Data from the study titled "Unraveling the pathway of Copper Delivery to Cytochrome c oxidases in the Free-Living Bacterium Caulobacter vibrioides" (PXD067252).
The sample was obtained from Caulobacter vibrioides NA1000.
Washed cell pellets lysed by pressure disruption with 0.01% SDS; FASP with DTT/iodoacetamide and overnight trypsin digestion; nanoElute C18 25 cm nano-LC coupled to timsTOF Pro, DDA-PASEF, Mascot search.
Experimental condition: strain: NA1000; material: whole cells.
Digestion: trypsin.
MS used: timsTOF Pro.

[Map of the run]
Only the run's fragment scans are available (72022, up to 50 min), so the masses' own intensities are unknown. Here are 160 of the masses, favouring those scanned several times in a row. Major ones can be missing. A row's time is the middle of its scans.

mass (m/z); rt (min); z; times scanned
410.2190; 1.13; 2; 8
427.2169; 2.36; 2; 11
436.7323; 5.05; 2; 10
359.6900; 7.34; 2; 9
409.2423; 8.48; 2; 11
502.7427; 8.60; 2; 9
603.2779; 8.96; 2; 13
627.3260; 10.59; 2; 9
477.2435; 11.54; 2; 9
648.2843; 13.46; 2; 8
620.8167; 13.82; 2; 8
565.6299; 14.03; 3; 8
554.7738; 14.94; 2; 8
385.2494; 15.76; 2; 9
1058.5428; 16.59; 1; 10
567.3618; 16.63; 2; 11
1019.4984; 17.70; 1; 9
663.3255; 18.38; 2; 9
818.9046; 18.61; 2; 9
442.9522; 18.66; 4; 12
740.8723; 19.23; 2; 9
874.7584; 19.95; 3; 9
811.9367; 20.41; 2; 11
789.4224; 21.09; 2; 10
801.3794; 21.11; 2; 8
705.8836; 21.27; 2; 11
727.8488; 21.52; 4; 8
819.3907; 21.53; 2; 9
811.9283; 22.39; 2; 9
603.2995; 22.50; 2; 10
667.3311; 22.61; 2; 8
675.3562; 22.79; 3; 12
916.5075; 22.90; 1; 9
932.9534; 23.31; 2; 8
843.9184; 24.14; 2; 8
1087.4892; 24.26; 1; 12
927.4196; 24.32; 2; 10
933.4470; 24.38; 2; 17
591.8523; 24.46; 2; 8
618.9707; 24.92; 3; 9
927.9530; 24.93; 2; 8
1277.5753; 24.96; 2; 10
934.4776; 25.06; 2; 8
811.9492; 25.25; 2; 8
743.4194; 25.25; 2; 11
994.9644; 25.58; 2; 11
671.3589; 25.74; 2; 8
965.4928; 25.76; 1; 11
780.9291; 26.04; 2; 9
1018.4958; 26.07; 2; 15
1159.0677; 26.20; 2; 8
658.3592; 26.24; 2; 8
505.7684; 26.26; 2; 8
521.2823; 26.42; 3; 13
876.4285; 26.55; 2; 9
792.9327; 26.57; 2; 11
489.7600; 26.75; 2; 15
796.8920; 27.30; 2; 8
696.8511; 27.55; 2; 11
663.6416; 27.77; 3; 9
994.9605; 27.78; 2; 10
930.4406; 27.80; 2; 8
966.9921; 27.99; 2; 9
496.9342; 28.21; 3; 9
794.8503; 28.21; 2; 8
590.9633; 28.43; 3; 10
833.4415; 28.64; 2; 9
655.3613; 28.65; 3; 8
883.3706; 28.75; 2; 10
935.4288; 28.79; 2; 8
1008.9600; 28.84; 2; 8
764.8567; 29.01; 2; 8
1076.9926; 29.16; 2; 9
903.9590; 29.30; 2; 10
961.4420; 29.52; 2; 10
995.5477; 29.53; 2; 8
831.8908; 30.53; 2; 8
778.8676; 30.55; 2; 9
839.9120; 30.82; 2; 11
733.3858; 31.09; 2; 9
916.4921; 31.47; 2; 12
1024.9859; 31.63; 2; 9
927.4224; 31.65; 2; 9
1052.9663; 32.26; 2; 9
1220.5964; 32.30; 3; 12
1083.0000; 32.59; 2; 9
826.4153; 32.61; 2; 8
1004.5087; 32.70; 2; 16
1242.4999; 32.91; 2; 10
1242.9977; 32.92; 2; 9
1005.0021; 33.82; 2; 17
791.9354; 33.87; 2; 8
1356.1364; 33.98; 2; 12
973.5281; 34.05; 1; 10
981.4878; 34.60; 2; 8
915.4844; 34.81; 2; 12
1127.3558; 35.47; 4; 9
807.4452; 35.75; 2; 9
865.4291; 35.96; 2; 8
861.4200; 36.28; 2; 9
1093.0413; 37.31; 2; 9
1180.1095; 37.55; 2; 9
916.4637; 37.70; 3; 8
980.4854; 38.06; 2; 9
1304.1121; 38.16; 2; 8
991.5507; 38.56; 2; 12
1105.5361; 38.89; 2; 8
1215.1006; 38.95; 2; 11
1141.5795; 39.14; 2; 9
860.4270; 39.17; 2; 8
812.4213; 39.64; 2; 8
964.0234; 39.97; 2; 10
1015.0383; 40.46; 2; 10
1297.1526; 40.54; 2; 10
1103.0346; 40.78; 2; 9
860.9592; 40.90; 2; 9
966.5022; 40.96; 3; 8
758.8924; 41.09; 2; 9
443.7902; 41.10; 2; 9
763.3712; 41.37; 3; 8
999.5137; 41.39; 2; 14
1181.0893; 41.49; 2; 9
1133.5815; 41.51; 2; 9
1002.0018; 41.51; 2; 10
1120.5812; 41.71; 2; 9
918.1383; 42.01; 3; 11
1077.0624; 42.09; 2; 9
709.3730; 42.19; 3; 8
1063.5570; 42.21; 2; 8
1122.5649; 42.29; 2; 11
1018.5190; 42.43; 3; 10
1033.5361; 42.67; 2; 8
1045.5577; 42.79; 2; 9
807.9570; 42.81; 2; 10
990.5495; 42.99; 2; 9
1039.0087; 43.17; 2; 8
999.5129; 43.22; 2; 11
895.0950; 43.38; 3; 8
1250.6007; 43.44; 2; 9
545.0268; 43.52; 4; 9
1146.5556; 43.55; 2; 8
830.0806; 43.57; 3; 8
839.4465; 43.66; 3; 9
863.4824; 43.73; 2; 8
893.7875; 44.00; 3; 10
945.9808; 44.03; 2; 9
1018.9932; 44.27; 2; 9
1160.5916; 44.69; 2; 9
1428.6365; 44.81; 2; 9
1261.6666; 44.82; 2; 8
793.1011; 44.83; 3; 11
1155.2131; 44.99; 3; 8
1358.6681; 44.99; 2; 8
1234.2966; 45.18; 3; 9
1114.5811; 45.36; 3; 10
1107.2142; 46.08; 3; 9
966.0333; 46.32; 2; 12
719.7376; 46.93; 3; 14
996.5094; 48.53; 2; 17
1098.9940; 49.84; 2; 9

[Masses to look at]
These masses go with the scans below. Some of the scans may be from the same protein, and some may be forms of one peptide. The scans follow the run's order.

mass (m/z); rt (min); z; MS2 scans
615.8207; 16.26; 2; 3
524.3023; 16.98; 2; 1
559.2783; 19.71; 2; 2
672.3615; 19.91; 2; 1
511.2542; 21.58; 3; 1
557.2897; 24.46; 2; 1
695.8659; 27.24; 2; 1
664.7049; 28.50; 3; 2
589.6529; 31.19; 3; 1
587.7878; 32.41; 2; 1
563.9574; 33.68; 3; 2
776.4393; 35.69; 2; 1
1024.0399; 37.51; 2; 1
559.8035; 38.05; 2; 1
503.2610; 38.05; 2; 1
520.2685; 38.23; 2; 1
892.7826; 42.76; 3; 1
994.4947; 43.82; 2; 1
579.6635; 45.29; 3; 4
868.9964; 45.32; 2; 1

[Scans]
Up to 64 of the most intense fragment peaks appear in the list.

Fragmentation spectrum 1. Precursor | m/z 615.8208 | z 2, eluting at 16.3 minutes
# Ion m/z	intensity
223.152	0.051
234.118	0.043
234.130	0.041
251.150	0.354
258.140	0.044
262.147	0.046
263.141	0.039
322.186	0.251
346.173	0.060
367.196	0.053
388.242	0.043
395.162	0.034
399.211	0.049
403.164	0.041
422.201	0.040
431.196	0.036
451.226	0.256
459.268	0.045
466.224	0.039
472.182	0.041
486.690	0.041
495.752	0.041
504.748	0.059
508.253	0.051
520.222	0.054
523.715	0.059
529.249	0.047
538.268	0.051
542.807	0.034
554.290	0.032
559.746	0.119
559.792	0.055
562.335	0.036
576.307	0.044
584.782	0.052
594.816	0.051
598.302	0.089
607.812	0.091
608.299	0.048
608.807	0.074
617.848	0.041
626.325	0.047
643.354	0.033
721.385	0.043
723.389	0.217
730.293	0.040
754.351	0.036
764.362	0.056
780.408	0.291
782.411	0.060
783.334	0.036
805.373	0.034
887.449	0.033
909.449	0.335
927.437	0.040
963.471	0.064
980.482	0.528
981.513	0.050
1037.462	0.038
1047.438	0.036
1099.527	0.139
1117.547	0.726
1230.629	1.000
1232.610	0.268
Interpreted peaks: 262.147 is y_2 +SR; 399.211 is y_3 +H; 626.325 is y_5 +NL; 723.389 is y_6 +P; 780.408 is y_7 +G; 909.449 is y_8 +E; 980.482 is y_9 +A; 1117.547 is y_10 +H; 251.150 is b_2 +LH; 322.186 is b_3 +A; 451.226 is b_4 +E; 508.253 is b_5 +G; 963.471 is y_9-NH3; 1099.527 is y_10-H2O; 223.152 is a_2; 1230.629 is prec; 395.162 is int. HAEG
Proposed peptides:
#1 LHAEGPNLHSR - 0.99
Protein: AMP nucleosidase (amn, A0A0H3C461)

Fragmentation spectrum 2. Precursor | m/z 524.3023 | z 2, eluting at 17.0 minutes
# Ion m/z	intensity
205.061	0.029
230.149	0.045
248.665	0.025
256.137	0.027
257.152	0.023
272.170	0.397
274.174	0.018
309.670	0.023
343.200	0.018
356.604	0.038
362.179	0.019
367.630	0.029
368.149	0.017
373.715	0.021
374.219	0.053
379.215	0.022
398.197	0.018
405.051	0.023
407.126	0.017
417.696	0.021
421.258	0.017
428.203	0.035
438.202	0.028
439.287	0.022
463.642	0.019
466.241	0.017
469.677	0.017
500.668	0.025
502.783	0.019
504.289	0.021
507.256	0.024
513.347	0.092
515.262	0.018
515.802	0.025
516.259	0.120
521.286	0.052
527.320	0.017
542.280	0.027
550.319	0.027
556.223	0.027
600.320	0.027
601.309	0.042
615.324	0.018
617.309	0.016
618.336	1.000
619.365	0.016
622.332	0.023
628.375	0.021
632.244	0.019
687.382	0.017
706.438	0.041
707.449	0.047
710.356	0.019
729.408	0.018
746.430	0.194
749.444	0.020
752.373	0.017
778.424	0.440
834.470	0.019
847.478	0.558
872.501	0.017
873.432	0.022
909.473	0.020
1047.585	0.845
Interpreted peaks: 521.286 is y_4; 618.336 is y_5 +P; 309.670 is y_5++; 746.430 is y_6 +K; 373.715 is y_6++; 847.478 is y_7 +T; 527.320 is b_5; 601.309 is y_5-NH3; 729.408 is y_6-NH3; 274.174 is a_3
Proposed peptides:
#1 TVTKPAQFR - 0.95
Protein: AMP nucleosidase (amn, A0A0H3C461)

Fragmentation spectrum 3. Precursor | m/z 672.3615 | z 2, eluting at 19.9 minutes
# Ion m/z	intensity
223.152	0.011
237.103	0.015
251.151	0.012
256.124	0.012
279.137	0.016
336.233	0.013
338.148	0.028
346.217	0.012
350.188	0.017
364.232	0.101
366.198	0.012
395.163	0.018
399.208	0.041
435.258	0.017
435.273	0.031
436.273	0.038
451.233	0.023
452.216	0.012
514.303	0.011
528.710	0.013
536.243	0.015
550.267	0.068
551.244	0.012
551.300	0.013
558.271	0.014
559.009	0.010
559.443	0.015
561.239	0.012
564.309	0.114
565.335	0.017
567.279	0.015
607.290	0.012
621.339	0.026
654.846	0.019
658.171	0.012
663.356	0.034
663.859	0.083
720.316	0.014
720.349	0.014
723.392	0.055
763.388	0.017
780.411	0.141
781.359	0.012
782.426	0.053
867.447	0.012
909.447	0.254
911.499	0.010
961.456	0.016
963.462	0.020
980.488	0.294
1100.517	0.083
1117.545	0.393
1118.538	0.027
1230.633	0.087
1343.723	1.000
Relative to scan 1, the neutral mass is about 113.08 Da heavier. Shared peaks include that scan's y_3, y_6, y_7, y_8, y_9 and y_10. Moved by the same mass: scan 1's b_2 to 364.232 (b_3 here), b_3 to 435.273 (b_4 here), b_4 to 564.309 (b_5 here), b_5 to 621.339 (b_6 here).
Interpreted peaks: 399.208 is y_3 +HSR; 723.392 is y_6 +PNL; 780.411 is y_7 +G; 909.447 is y_8 +E; 980.488 is y_9 +A; 1117.545 is y_10 +H; 1230.633 is y_11 +L; 364.232 is b_3 +LLH; 435.273 is b_4 +A; 564.309 is b_5 +E; 621.339 is b_6 +G; 763.388 is y_7-NH3; 963.462 is y_9-NH3; 1100.517 is y_10-NH3; 550.267 is y_10-H2O++; 346.217 is b_3-H2O; 336.233 is a_3; 663.356 is prec-H2O++; 663.859 is prec-NH3++; 1343.723 is prec; 251.151 is int. LH; 338.148 is int. HAE; 395.163 is int. HAEG
Proposed peptides:
#1 LLHAEGPNLHSR - 0.99
Protein: AMP nucleosidase (amn, A0A0H3C461)

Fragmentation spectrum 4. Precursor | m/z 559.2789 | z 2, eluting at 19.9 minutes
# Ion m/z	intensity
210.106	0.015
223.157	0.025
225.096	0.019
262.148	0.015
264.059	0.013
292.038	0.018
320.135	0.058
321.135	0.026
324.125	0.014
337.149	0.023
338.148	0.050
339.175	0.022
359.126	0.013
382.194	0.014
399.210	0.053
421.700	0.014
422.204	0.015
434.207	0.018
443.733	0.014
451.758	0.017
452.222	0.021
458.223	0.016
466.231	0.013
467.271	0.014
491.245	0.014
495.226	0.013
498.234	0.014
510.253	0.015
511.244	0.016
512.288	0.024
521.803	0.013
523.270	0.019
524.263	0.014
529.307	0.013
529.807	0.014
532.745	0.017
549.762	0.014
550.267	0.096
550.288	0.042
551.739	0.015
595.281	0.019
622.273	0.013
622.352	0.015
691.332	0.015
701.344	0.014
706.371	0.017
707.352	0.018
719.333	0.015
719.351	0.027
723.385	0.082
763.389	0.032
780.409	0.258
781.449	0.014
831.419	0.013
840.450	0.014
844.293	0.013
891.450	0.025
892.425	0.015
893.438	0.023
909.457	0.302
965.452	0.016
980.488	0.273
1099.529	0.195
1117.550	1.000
Compared with scan 1, the neutral mass is about 113.08 Da lighter. Shared peaks include that scan's y_2, y_3, y_6, y_7, y_8 and y_9. Shifted by that mass: that scan's b_4 to 338.148 (b_3 here).
Interpreted peaks: 262.148 is y_2 +SR; 399.210 is y_3 +H; 512.288 is y_4 +L; 723.385 is y_6 +PN; 780.409 is y_7 +G; 909.457 is y_8 +E; 980.488 is y_9 +A; 338.148 is b_3 +HAE; 719.351 is b_7; 706.371 is y_6-NH3; 763.389 is y_7-NH3; 382.194 is y_7-NH3++; 891.450 is y_8-H2O; 892.425 is y_8-NH3; 320.135 is b_3-H2O; 701.344 is b_7-H2O; 550.267 is prec-H2O++; 1117.550 is prec; 225.096 is int. HS; 452.222 is int. NLHS
Proposed peptides:
#1 HAEGPNLHSR - 0.99
Protein: AMP nucleosidase (amn, A0A0H3C461)

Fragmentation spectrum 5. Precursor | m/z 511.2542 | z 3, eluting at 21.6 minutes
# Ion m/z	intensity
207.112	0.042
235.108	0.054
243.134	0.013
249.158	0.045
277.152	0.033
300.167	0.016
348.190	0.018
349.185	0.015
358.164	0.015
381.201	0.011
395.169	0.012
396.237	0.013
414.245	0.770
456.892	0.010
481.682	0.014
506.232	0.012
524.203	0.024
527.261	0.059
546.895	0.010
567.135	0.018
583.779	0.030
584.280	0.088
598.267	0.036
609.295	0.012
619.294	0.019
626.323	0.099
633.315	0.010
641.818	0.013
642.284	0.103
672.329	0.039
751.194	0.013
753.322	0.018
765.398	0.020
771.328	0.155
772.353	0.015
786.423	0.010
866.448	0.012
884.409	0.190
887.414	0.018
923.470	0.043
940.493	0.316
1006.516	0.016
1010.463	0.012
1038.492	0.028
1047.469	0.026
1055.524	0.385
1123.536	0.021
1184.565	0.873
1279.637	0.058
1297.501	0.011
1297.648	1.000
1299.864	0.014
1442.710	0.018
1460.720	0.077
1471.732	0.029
Interpreted peaks: 414.245 is y_4; 626.323 is y_6 +PD; 940.493 is y_9 +GTR; 1055.524 is y_10 +D; 1184.565 is y_11 +E; 1297.648 is y_12 +L; 1460.720 is y_13 +Y; 235.108 is b_2 +AY; 348.190 is b_3 +L; 300.167 is y_3-NH3; 396.237 is y_4-H2O; 609.295 is y_6-NH3; 765.398 is y_7-NH3; 866.448 is y_8-NH3; 923.470 is y_9-NH3; 1038.492 is y_10-NH3; 583.779 is y_11-H2O++; 1279.637 is y_12-H2O; 1442.710 is y_13-H2O; 207.112 is a_2; 243.134 is int. LE; 249.158 is int. YL-CO; 277.152 is int. YL
Proposed peptides:
#1 AYLEDGTRPDPAAR - 0.99
Protein: AMP nucleosidase (amn, A0A0H3C461)

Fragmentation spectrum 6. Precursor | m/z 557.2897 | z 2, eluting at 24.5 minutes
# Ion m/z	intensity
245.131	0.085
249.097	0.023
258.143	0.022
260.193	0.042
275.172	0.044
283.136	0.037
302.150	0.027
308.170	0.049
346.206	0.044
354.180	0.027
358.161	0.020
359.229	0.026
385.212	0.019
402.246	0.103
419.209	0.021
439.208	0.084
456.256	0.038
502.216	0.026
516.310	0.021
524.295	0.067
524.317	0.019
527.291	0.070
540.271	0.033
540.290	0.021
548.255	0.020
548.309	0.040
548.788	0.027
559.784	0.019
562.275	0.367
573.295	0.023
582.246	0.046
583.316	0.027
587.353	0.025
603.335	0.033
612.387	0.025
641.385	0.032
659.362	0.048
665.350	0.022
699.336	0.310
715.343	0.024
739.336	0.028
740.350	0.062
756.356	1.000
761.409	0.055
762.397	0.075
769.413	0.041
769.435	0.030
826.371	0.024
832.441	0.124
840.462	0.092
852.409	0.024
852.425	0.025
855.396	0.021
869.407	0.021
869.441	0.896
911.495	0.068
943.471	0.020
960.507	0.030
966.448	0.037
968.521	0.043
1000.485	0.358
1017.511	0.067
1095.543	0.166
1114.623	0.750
Interpreted peaks: 402.246 is y_4; 562.275 is y_5 +C[+57.0215]; 699.336 is y_6 +H; 756.356 is y_7 +G; 869.441 is y_8 +I; 1000.485 is y_9 +M; 245.131 is b_2 +LM; 826.371 is b_8; 739.336 is y_7-NH3; 852.409 is y_8-NH3; 308.170 is int. IGH
Proposed peptides:
#1 LMIGHC[+57.0215]GGLR - 0.90
Protein: AMP nucleosidase (amn, A0A0H3C461)

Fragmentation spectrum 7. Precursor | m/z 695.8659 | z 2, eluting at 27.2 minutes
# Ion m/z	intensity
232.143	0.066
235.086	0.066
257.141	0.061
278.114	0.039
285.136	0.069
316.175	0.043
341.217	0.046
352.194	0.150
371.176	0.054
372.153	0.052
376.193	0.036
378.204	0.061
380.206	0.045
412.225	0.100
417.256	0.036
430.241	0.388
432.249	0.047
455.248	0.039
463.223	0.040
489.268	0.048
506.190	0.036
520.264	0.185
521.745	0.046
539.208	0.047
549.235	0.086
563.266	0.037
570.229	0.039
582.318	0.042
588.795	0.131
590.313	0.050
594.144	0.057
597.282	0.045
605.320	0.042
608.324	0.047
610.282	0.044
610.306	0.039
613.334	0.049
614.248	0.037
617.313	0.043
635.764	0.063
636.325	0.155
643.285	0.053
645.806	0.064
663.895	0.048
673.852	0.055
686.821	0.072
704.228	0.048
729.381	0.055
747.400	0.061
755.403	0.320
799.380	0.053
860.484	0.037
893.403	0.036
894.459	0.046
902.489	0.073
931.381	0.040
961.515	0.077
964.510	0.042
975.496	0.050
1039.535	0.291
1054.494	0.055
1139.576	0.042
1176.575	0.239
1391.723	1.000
Interpreted peaks: 430.241 is y_4; 755.403 is y_7 +PLD; 378.204 is y_7++; 902.489 is y_8 +F; 1039.535 is y_9 +H; 520.264 is y_9++; 1176.575 is y_10 +H; 588.795 is y_10++; 352.194 is b_3 +TLH; 636.325 is b_5 +HF; 412.225 is y_4-H2O; 608.324 is a_5
Proposed peptides:
#1 TLHHFPLDPASR - 0.90
Protein: FtsZ-localized protein A (fzlA, A0A0H3CDY2)

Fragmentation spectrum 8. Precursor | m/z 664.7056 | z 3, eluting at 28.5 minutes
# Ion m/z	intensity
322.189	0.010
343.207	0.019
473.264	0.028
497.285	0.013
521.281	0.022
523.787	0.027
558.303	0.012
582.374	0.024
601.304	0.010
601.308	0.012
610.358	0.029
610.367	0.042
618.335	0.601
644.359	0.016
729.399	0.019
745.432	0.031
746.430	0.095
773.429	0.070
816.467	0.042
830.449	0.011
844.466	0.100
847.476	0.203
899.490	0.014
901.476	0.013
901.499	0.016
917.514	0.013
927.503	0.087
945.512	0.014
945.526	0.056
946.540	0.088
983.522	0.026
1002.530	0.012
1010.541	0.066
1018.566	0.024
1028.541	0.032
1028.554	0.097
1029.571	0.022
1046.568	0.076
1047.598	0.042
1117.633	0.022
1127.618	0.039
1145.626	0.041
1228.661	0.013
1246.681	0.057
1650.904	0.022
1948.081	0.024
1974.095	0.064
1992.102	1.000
Relative to scan 2, the neutral mass is about 944.50 Da heavier. Recurring here: that scan's y_4, y_5, y_6 and y_7.
Interpreted peaks: 322.189 is y_2 +FR; 521.281 is y_4 +AQ; 618.335 is y_5 +P; 746.430 is y_6 +K; 847.476 is y_7 +T; 946.540 is y_8 +V; 1047.598 is y_9 +T; 343.207 is b_3 +VSR; 497.285 is b_5 +PG; 610.367 is b_6 +I; 773.429 is b_7 +Y; 844.466 is b_8 +A; 945.512 is b_9 +T; 473.264 is b_9++; 1046.568 is b_10 +T; 523.787 is b_10++; 1145.626 is b_11 +V; 1246.681 is b_12 +T; 601.308 is y_5-NH3; 729.399 is y_6-NH3; 830.449 is y_7-NH3; 1029.571 is y_9-H2O; 927.503 is b_9-H2O; 1028.554 is b_10-H2O; 1127.618 is b_11-H2O; 1228.661 is b_12-H2O; 582.374 is a_6; 745.432 is a_7; 816.467 is a_8; 917.514 is a_9; 1018.566 is a_10; 1117.633 is a_11; 1992.102 is prec
Proposed peptides:
#1 VSRPGIYATTVTKPAQFR - 0.99
Protein: AMP nucleosidase (amn, A0A0H3C461)

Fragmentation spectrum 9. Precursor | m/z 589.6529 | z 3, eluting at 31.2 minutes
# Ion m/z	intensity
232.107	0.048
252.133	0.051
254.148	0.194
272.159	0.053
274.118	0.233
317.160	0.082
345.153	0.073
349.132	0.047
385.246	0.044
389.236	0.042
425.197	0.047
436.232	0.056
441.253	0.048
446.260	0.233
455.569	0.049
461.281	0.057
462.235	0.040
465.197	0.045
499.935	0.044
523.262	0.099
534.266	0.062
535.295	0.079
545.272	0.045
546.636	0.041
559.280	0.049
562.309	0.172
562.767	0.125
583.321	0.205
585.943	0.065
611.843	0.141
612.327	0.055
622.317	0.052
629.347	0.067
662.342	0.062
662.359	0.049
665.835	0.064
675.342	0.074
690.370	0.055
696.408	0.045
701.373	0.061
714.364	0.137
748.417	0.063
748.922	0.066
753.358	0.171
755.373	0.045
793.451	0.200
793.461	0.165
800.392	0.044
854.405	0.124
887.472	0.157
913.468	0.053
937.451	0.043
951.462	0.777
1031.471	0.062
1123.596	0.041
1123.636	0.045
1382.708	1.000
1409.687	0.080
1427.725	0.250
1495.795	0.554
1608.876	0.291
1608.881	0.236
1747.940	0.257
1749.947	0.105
Interpreted peaks: 389.236 is y_3 +EIK; 446.260 is y_4 +G; 583.321 is y_5 +H; 696.408 is y_6 +L; 793.461 is y_7 +P; 461.281 is y_8++ +K; 1123.596 is y_10 +SD; 562.309 is y_10++; 611.843 is y_11++ +V; 1382.708 is y_12 +C[+57.0215]; 1495.795 is y_13 +L; 1608.876 is y_14 +L; 272.159 is b_3 +GTL; 385.246 is b_4 +L; 545.272 is b_5 +C[+57.0215]; 254.148 is b_3-H2O; 534.266 is int. PLHGE
Proposed peptides:
#1 GTLLC[+57.0215]VSDKPLHGEIK - 0.99
Protein: AMP nucleosidase (amn, A0A0H3C461)

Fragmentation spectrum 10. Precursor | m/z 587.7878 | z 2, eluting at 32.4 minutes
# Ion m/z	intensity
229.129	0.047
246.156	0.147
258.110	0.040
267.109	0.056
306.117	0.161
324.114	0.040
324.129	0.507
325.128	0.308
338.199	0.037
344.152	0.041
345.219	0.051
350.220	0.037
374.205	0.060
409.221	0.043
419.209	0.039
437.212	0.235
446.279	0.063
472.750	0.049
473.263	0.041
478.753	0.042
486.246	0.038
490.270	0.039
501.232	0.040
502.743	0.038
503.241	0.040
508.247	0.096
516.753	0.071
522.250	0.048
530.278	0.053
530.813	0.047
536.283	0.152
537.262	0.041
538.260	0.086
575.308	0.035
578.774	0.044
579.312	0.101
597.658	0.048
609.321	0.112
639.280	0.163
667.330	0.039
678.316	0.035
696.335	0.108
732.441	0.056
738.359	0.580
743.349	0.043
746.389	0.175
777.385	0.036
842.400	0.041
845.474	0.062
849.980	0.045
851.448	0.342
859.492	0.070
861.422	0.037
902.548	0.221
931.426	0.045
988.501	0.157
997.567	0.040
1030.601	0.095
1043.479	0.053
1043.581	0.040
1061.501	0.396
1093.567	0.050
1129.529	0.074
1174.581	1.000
Interpreted peaks: 246.156 is y_2 +AR; 508.247 is y_4 +FD; 639.280 is y_5 +M; 738.359 is y_6 +V; 851.448 is y_7 +I; 988.501 is y_8 +H; 530.278 is y_9++ +A; 324.129 is b_3 +DAH; 437.212 is b_4 +I; 536.283 is b_5 +V; 667.330 is b_6 +M; 229.129 is y_2-NH3; 344.152 is y_3-NH3; 486.246 is y_8-NH3++; 306.117 is b_3-H2O; 419.209 is b_4-H2O; 409.221 is a_4; 578.774 is prec-H2O++; 350.220 is int. HIV
Proposed peptides:
#1 DAHIVMFDAR - 0.99
Protein: Uncharacterized protein (CCNA_01057, A0A0H3C722)

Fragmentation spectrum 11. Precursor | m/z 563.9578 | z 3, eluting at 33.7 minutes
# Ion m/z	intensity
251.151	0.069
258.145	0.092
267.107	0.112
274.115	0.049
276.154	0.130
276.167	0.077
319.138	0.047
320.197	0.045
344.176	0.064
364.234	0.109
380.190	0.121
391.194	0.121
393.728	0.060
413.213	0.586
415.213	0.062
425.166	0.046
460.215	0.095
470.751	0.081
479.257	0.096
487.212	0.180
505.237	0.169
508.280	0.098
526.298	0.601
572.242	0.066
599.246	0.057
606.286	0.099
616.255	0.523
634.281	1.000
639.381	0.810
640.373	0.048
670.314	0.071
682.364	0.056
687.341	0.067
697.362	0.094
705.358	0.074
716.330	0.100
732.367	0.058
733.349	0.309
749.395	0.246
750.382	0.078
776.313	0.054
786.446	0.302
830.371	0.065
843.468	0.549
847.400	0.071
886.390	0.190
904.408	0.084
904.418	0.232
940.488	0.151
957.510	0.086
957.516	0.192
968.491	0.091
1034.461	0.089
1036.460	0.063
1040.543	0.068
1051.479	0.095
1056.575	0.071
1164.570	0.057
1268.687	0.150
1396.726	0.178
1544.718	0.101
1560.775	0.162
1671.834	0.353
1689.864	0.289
Interpreted peaks: 276.154 is y_2 +EK; 413.213 is y_3 +H; 526.298 is y_4 +L; 639.381 is y_5 +L; 320.197 is y_5++; 786.446 is y_6 +F; 393.728 is y_6++; 843.468 is y_7 +G; 957.516 is y_8 +N; 479.257 is y_8++; 1056.575 is y_9 +V; 276.167 is b_2 +KF; 391.194 is b_3 +D; 505.237 is b_4 +N; 634.281 is b_5 +E; 733.349 is b_6 +V; 847.400 is b_7 +N; 904.418 is b_8 +G; 1051.479 is b_9 +F; 1164.570 is b_10 +L; 258.145 is y_2-H2O; 508.280 is y_4-H2O; 940.488 is y_8-NH3; 470.751 is y_8-NH3++; 1544.718 is y_13-NH3; 716.330 is b_6-NH3; 830.371 is b_7-NH3; 886.390 is b_8-H2O; 1034.461 is b_9-NH3; 606.286 is a_5; 705.358 is a_6; 1689.864 is prec; 251.151 is int. LH; 267.107 is int. HE; 319.138 is int. NGF; 364.234 is int. LLH; 380.190 is int. LHE
Proposed peptides:
#1 KFDNEVNGFLLHEK - 0.99
Protein: FtsZ-localized protein A (fzlA, A0A0H3CDY2)

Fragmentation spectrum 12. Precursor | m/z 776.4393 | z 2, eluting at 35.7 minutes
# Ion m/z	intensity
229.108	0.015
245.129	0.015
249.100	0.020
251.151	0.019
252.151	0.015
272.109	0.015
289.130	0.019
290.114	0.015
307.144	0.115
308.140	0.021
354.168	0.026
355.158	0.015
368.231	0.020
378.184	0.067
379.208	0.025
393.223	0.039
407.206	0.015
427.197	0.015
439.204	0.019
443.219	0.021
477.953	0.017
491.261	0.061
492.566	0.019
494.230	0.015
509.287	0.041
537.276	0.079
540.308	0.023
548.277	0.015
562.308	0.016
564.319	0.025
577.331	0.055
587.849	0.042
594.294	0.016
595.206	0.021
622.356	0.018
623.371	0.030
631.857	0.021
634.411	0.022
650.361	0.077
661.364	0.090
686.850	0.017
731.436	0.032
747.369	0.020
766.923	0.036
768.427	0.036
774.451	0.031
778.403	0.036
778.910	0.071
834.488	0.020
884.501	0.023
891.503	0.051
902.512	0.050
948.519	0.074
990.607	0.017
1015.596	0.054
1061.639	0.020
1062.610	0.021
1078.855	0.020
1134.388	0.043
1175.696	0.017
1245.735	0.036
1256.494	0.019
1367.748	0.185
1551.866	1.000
Interpreted peaks: 307.144 is y_2 +C[+57.0215]K; 378.184 is y_3 +A; 491.261 is y_4 +L; 661.364 is y_6 +GI; 774.451 is y_7 +I; 902.512 is y_8 +Q; 1015.596 is y_9 +L; 1367.748 is y_12 +SQH; 537.276 is b_5; 650.361 is b_6 +L; 891.503 is b_8 +QI; 948.519 is b_9 +G; 587.849 is b_11++ +IL; 1245.735 is b_12 +A; 623.371 is b_12++; 289.130 is y_2-H2O; 290.114 is y_2-NH3; 1551.866 is prec; 379.208 is int. QHL
Proposed peptides:
#1 AISQHLQIGILAC[+57.0215]K - 0.99
Protein: AMP nucleosidase (amn, A0A0H3C461)

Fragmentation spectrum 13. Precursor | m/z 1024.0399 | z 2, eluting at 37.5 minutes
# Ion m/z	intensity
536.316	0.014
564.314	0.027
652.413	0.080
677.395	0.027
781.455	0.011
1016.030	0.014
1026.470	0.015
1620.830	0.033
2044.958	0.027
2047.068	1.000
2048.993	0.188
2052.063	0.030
Interpreted peaks: 652.413 is y_6; 781.455 is y_7 +E; 1620.830 is y_14; 564.314 is b_5; 677.395 is b_6 +I; 536.316 is a_5; 2047.068 is prec
Proposed peptides:
#1 AILEHIEETETEPPLLGR - 0.90
Protein: FtsZ-localized protein A (fzlA, A0A0H3CDY2)

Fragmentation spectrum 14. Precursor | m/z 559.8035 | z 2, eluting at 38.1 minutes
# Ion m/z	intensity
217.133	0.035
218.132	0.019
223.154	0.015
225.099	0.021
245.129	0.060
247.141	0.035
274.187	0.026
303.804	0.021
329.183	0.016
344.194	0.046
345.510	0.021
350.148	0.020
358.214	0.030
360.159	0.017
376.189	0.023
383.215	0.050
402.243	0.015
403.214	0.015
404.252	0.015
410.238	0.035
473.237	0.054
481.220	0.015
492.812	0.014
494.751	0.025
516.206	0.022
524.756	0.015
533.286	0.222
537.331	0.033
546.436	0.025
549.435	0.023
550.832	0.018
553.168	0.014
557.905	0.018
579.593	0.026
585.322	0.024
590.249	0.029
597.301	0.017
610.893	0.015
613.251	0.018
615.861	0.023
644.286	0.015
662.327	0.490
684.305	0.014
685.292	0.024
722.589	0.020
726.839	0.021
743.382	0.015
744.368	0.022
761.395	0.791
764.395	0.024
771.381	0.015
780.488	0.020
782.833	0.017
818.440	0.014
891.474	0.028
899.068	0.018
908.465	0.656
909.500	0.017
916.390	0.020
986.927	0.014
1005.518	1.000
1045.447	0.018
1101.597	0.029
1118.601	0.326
Interpreted peaks: 274.187 is y_2 +VR; 402.243 is y_3 +Q; 533.286 is y_4 +M; 662.327 is y_5 +E; 761.395 is y_6 +V; 908.465 is y_7 +F; 1005.518 is y_8 +P; 358.214 is b_3 +LPF; 743.382 is y_6-H2O; 744.368 is y_6-NH3; 494.751 is y_8-NH3++; 1118.601 is prec; 217.133 is int. PF-CO; 245.129 is int. PF; 247.141 is int. FV; 344.194 is int. PFV; 360.159 is int. VEM; 376.189 is int. FVE; 473.237 is int. PFVE
Proposed peptides:
#1 LPFVEMQVR - 0.99
Protein: FtsZ-localized protein A (fzlA, A0A0H3CDY2)

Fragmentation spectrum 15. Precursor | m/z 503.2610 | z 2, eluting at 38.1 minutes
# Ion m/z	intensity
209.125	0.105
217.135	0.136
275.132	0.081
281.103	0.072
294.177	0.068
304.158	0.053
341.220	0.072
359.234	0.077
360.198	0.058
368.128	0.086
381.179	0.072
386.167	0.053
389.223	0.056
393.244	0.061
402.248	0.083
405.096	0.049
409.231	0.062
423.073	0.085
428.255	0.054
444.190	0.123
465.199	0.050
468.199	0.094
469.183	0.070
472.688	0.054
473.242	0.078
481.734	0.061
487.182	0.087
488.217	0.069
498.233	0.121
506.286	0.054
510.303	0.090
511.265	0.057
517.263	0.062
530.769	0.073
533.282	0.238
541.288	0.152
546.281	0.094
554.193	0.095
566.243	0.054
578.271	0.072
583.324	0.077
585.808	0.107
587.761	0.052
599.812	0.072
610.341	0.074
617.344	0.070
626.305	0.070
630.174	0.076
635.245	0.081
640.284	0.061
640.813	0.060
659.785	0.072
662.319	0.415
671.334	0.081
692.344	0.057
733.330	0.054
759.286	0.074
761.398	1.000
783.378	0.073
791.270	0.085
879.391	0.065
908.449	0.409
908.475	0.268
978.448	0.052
Against scan 14, this peptide measures about 113.08 Da lighter. Shared peaks include that scan's y_3, y_4, y_5, y_6 and y_7.
Interpreted peaks: 402.248 is y_3 +QVR; 533.282 is y_4 +M; 662.319 is y_5 +E; 761.398 is y_6 +V; 908.475 is y_7 +F; 473.242 is b_4; 217.135 is a_2; 488.217 is int. VEMQ
Proposed peptides:
#1 PFVEMQVR - 0.99
Protein: FtsZ-localized protein A (fzlA, A0A0H3CDY2)

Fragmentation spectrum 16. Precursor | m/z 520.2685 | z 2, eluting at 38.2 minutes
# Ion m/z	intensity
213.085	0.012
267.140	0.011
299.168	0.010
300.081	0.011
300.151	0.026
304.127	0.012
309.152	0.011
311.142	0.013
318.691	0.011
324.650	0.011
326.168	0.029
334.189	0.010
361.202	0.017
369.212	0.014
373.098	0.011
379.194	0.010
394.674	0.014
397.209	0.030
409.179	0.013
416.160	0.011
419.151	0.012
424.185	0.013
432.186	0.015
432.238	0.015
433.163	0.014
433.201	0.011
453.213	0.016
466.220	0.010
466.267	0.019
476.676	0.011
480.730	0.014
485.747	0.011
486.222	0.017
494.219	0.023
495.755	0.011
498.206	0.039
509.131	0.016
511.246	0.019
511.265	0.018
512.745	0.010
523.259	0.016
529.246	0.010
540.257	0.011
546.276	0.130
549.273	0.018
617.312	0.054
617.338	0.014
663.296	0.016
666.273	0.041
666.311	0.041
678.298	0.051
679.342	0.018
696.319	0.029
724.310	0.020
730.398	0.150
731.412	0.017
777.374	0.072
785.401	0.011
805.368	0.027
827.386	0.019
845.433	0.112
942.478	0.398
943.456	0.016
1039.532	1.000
Interpreted peaks: 361.202 is y_2 +WR; 432.238 is y_3 +A; 546.276 is y_4 +N; 617.312 is y_5 +A; 730.398 is y_6 +L; 845.433 is y_7 +D; 942.478 is y_8 +P; 679.342 is b_7; 529.246 is y_4-NH3; 511.265 is prec-H2O++; 1039.532 is prec; 397.209 is int. PDLA
Proposed peptides:
#1 PPDLANAWR - 0.99
Protein: Cytokinin riboside 5'-monophosphate phosphoribohydrolase (CCNA_01372, A0A0H3C6D2)

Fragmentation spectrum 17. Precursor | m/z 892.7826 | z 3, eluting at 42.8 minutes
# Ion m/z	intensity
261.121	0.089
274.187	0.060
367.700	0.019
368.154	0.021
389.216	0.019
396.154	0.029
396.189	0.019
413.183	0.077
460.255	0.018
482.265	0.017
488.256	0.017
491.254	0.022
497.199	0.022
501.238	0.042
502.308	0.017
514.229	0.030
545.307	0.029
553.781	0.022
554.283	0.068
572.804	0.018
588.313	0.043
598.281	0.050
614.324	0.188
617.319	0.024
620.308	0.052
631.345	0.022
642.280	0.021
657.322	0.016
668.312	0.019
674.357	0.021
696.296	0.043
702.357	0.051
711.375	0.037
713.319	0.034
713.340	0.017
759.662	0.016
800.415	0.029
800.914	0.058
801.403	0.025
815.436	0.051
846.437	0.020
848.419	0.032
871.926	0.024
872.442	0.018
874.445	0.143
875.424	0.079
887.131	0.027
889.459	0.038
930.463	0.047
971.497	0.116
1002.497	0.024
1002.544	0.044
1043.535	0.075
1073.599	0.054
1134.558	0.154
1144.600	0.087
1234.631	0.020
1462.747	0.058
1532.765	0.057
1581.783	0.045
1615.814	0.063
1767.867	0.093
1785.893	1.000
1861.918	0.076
Interpreted peaks: 274.187 is y_2 +VR; 389.216 is y_3 +D; 460.255 is y_4 +A; 588.313 is y_5 +Q; 702.357 is y_6 +N; 815.436 is y_7 +L; 930.463 is y_8 +D; 1043.535 is y_9 +I; 1144.600 is y_10 +T; 572.804 is y_10++; 501.238 is b_4; 614.324 is b_5 +I; 711.375 is b_6 +P; 874.445 is b_7 +Y; 971.497 is b_8 +P; 1134.558 is b_9 +Y; 617.319 is b_10++ +V; 1532.765 is b_13 +LDA; 1861.918 is b_16 +TID; 657.322 is y_12-NH3++; 1785.893 is y_16-NH3; 1615.814 is b_14-H2O; 887.131 is prec-NH3+++; 261.121 is int. PY; 491.254 is int. YVLD; 620.308 is int. PYPYV
Proposed peptides:
#1 SRQEIPYPYVLDATIDLNQADVR - 0.90
Protein: AMP nucleosidase (amn, A0A0H3C461)
Apparently also in the isolation window: WPETQAAIVNMVEAAR (2+, m/z 893.45): 413.183 is b_3; 514.229 is b_4; 545.307 is y_5; 889.459 is y_8; 1002.544 is y_9

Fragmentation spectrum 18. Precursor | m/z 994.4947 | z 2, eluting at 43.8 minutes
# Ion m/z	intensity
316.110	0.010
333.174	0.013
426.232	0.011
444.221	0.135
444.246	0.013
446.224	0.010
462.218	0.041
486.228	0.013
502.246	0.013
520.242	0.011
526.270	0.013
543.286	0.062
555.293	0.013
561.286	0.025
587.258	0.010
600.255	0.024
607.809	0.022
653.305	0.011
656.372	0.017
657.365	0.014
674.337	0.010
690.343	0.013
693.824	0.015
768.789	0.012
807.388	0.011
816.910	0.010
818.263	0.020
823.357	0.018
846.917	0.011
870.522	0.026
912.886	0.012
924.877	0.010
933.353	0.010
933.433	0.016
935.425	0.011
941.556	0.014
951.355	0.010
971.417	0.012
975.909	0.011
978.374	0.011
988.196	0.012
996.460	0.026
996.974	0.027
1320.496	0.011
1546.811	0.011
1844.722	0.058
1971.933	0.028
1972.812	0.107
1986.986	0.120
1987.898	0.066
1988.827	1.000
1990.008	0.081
Interpreted peaks: 444.221 is y_4; 543.286 is y_5 +V; 656.372 is y_6 +I; 941.556 is y_9 +ATI; 526.270 is y_5-NH3
Proposed peptides:
#1 GGSWIC[+57.0215]TGLDATIIVPGDR - 0.60
#2 none of these - 0.40
Protein: Uncharacterized protein (CCNA_00687, A0A0H3C5C6), if the peptide is right

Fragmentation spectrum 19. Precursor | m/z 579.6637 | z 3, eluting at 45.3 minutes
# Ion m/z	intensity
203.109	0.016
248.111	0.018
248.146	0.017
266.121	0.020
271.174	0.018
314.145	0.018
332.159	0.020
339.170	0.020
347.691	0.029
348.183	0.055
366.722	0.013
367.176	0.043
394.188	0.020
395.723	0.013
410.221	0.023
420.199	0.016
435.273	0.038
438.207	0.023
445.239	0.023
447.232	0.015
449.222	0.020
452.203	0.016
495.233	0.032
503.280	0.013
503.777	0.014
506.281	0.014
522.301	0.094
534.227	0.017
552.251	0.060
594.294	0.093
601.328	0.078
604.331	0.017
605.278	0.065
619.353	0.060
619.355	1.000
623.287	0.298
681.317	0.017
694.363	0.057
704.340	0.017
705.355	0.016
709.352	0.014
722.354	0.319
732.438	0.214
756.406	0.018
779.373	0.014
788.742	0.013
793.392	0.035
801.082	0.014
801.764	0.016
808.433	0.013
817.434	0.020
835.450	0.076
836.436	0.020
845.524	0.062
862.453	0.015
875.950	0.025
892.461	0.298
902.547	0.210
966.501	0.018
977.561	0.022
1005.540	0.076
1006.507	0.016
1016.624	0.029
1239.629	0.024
Interpreted peaks: 435.273 is y_3 +FLR; 522.301 is y_4 +S; 619.355 is y_5 +P; 732.438 is y_6 +I; 366.722 is y_6++; 845.524 is y_7 +I; 902.547 is y_8 +G; 266.121 is b_3 +GAH; 367.176 is b_4 +T; 438.207 is b_5 +A; 495.233 is b_6 +G; 552.251 is b_7 +G; 623.287 is b_8 +A; 722.354 is b_9 +V; 835.450 is b_10 +L; 892.461 is b_11 +G; 1005.540 is b_12 +I; 503.280 is b_12++; 271.174 is y_2-NH3; 248.111 is b_3-H2O; 420.199 is b_5-H2O; 605.278 is b_8-H2O; 704.340 is b_9-H2O; 817.434 is b_10-H2O; 694.363 is a_9; 332.159 is int. PSF; 503.777 is b_12++ 13C
Proposed peptides:
#1 GAHTAGGAVLGIIPSFLR - 0.99
Protein: Cytokinin riboside 5'-monophosphate phosphoribohydrolase (CCNA_01372, A0A0H3C6D2)

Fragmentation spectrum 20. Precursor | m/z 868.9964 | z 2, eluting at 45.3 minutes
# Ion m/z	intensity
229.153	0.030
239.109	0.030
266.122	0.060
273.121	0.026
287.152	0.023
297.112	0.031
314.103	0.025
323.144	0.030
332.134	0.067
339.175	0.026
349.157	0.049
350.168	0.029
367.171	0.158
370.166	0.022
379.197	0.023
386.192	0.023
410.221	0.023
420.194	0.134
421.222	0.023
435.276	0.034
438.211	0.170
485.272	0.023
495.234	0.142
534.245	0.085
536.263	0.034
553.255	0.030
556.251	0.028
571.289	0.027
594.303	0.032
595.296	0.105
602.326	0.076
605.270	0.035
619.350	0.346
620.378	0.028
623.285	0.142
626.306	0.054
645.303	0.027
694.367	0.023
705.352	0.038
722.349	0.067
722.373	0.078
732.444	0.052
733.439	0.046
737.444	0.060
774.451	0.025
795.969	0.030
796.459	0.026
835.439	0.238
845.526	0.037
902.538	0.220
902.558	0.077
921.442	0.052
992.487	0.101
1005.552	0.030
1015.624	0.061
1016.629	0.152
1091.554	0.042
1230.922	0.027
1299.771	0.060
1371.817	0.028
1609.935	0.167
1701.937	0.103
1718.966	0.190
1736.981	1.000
The same neutral mass as scan 19, at another charge and at about the same time. Shared peaks include scan 19's b_9, b_10, b_12, y_3, y_5, y_6, y_7 and y_8.
Interpreted peaks: 435.276 is y_3 +FLR; 619.350 is y_5 +PS; 732.444 is y_6 +I; 845.526 is y_7 +I; 902.538 is y_8 +G; 1015.624 is y_9 +L; 1299.771 is y_13; 266.122 is b_3 +GAH; 367.171 is b_4 +T; 438.211 is b_5 +A; 495.234 is b_6 +G; 623.285 is b_8 +GA; 722.349 is b_9 +V; 835.439 is b_10 +L; 1005.552 is b_12 +GI; 602.326 is y_5-NH3; 795.969 is y_16-H2O++; 796.459 is y_16-NH3++; 349.157 is b_4-H2O; 420.194 is b_5-H2O; 534.245 is b_7-H2O; 605.270 is b_8-H2O; 339.175 is a_4; 1736.981 is prec
Proposed peptides:
#1 GAHTAGGAVLGIIPSFLR - 0.99
Protein: Cytokinin riboside 5'-monophosphate phosphoribohydrolase (CCNA_01372, A0A0H3C6D2)

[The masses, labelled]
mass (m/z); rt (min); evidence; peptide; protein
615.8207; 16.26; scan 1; LHAEGPNLHSR; amn
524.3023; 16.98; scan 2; TVTKPAQFR; amn
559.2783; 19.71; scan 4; HAEGPNLHSR; amn
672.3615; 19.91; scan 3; LLHAEGPNLHSR; amn
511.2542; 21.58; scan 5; AYLEDGTRPDPAAR; amn
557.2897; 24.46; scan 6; LMIGHC[+57.0215]GGLR; amn
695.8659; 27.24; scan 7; TLHHFPLDPASR; fzlA
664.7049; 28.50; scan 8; VSRPGIYATTVTKPAQFR; amn
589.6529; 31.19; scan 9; GTLLC[+57.0215]VSDKPLHGEIK; amn
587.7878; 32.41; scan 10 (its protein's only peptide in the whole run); DAHIVMFDAR; Uncharacterized protein (A0A0H3C722) (rests on one peptide)
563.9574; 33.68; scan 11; KFDNEVNGFLLHEK; fzlA
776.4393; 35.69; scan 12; AISQHLQIGILAC[+57.0215]K; amn
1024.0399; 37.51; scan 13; AILEHIEETETEPPLLGR; fzlA
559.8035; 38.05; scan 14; LPFVEMQVR; fzlA
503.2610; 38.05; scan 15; PFVEMQVR; fzlA
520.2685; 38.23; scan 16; PPDLANAWR; Cytokinin riboside 5'-monophosphate phosphoribohydrolase (A0A0H3C6D2)
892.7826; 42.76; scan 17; SRQEIPYPYVLDATIDLNQADVR; amn
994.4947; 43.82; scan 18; GGSWIC[+57.0215]TGLDATIIVPGDR (uncertain); Uncharacterized protein (A0A0H3C5C6), if the peptide is right
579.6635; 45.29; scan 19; GAHTAGGAVLGIIPSFLR; Cytokinin riboside 5'-monophosphate phosphoribohydrolase (A0A0H3C6D2)
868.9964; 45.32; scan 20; GAHTAGGAVLGIIPSFLR; Cytokinin riboside 5'-monophosphate phosphoribohydrolase (A0A0H3C6D2)

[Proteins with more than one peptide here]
- Scans 1, 2, 3, 4, 5, 6, 8, 9, 12 and 17: 10 peptides of AMP nucleosidase (amn, A0A0H3C461). These scans cover residues 31-44, 74-91, 114-136, 301-310, 421-436 and 448-473 of its 484 residues.
- Scans 7, 11, 13, 14 and 15: 5 peptides of FtsZ-localized protein A (fzlA, A0A0H3CDY2). These scans cover residues 6-17, 28-36, 72-89 and 107-120 of its 228 residues.
- Scans 16, 19 and 20: 2 peptides of Cytokinin riboside 5'-monophosphate phosphoribohydrolase (CCNA_01372, A0A0H3C6D2). These scans cover residues 59-76 and 162-170 of its 202 residues.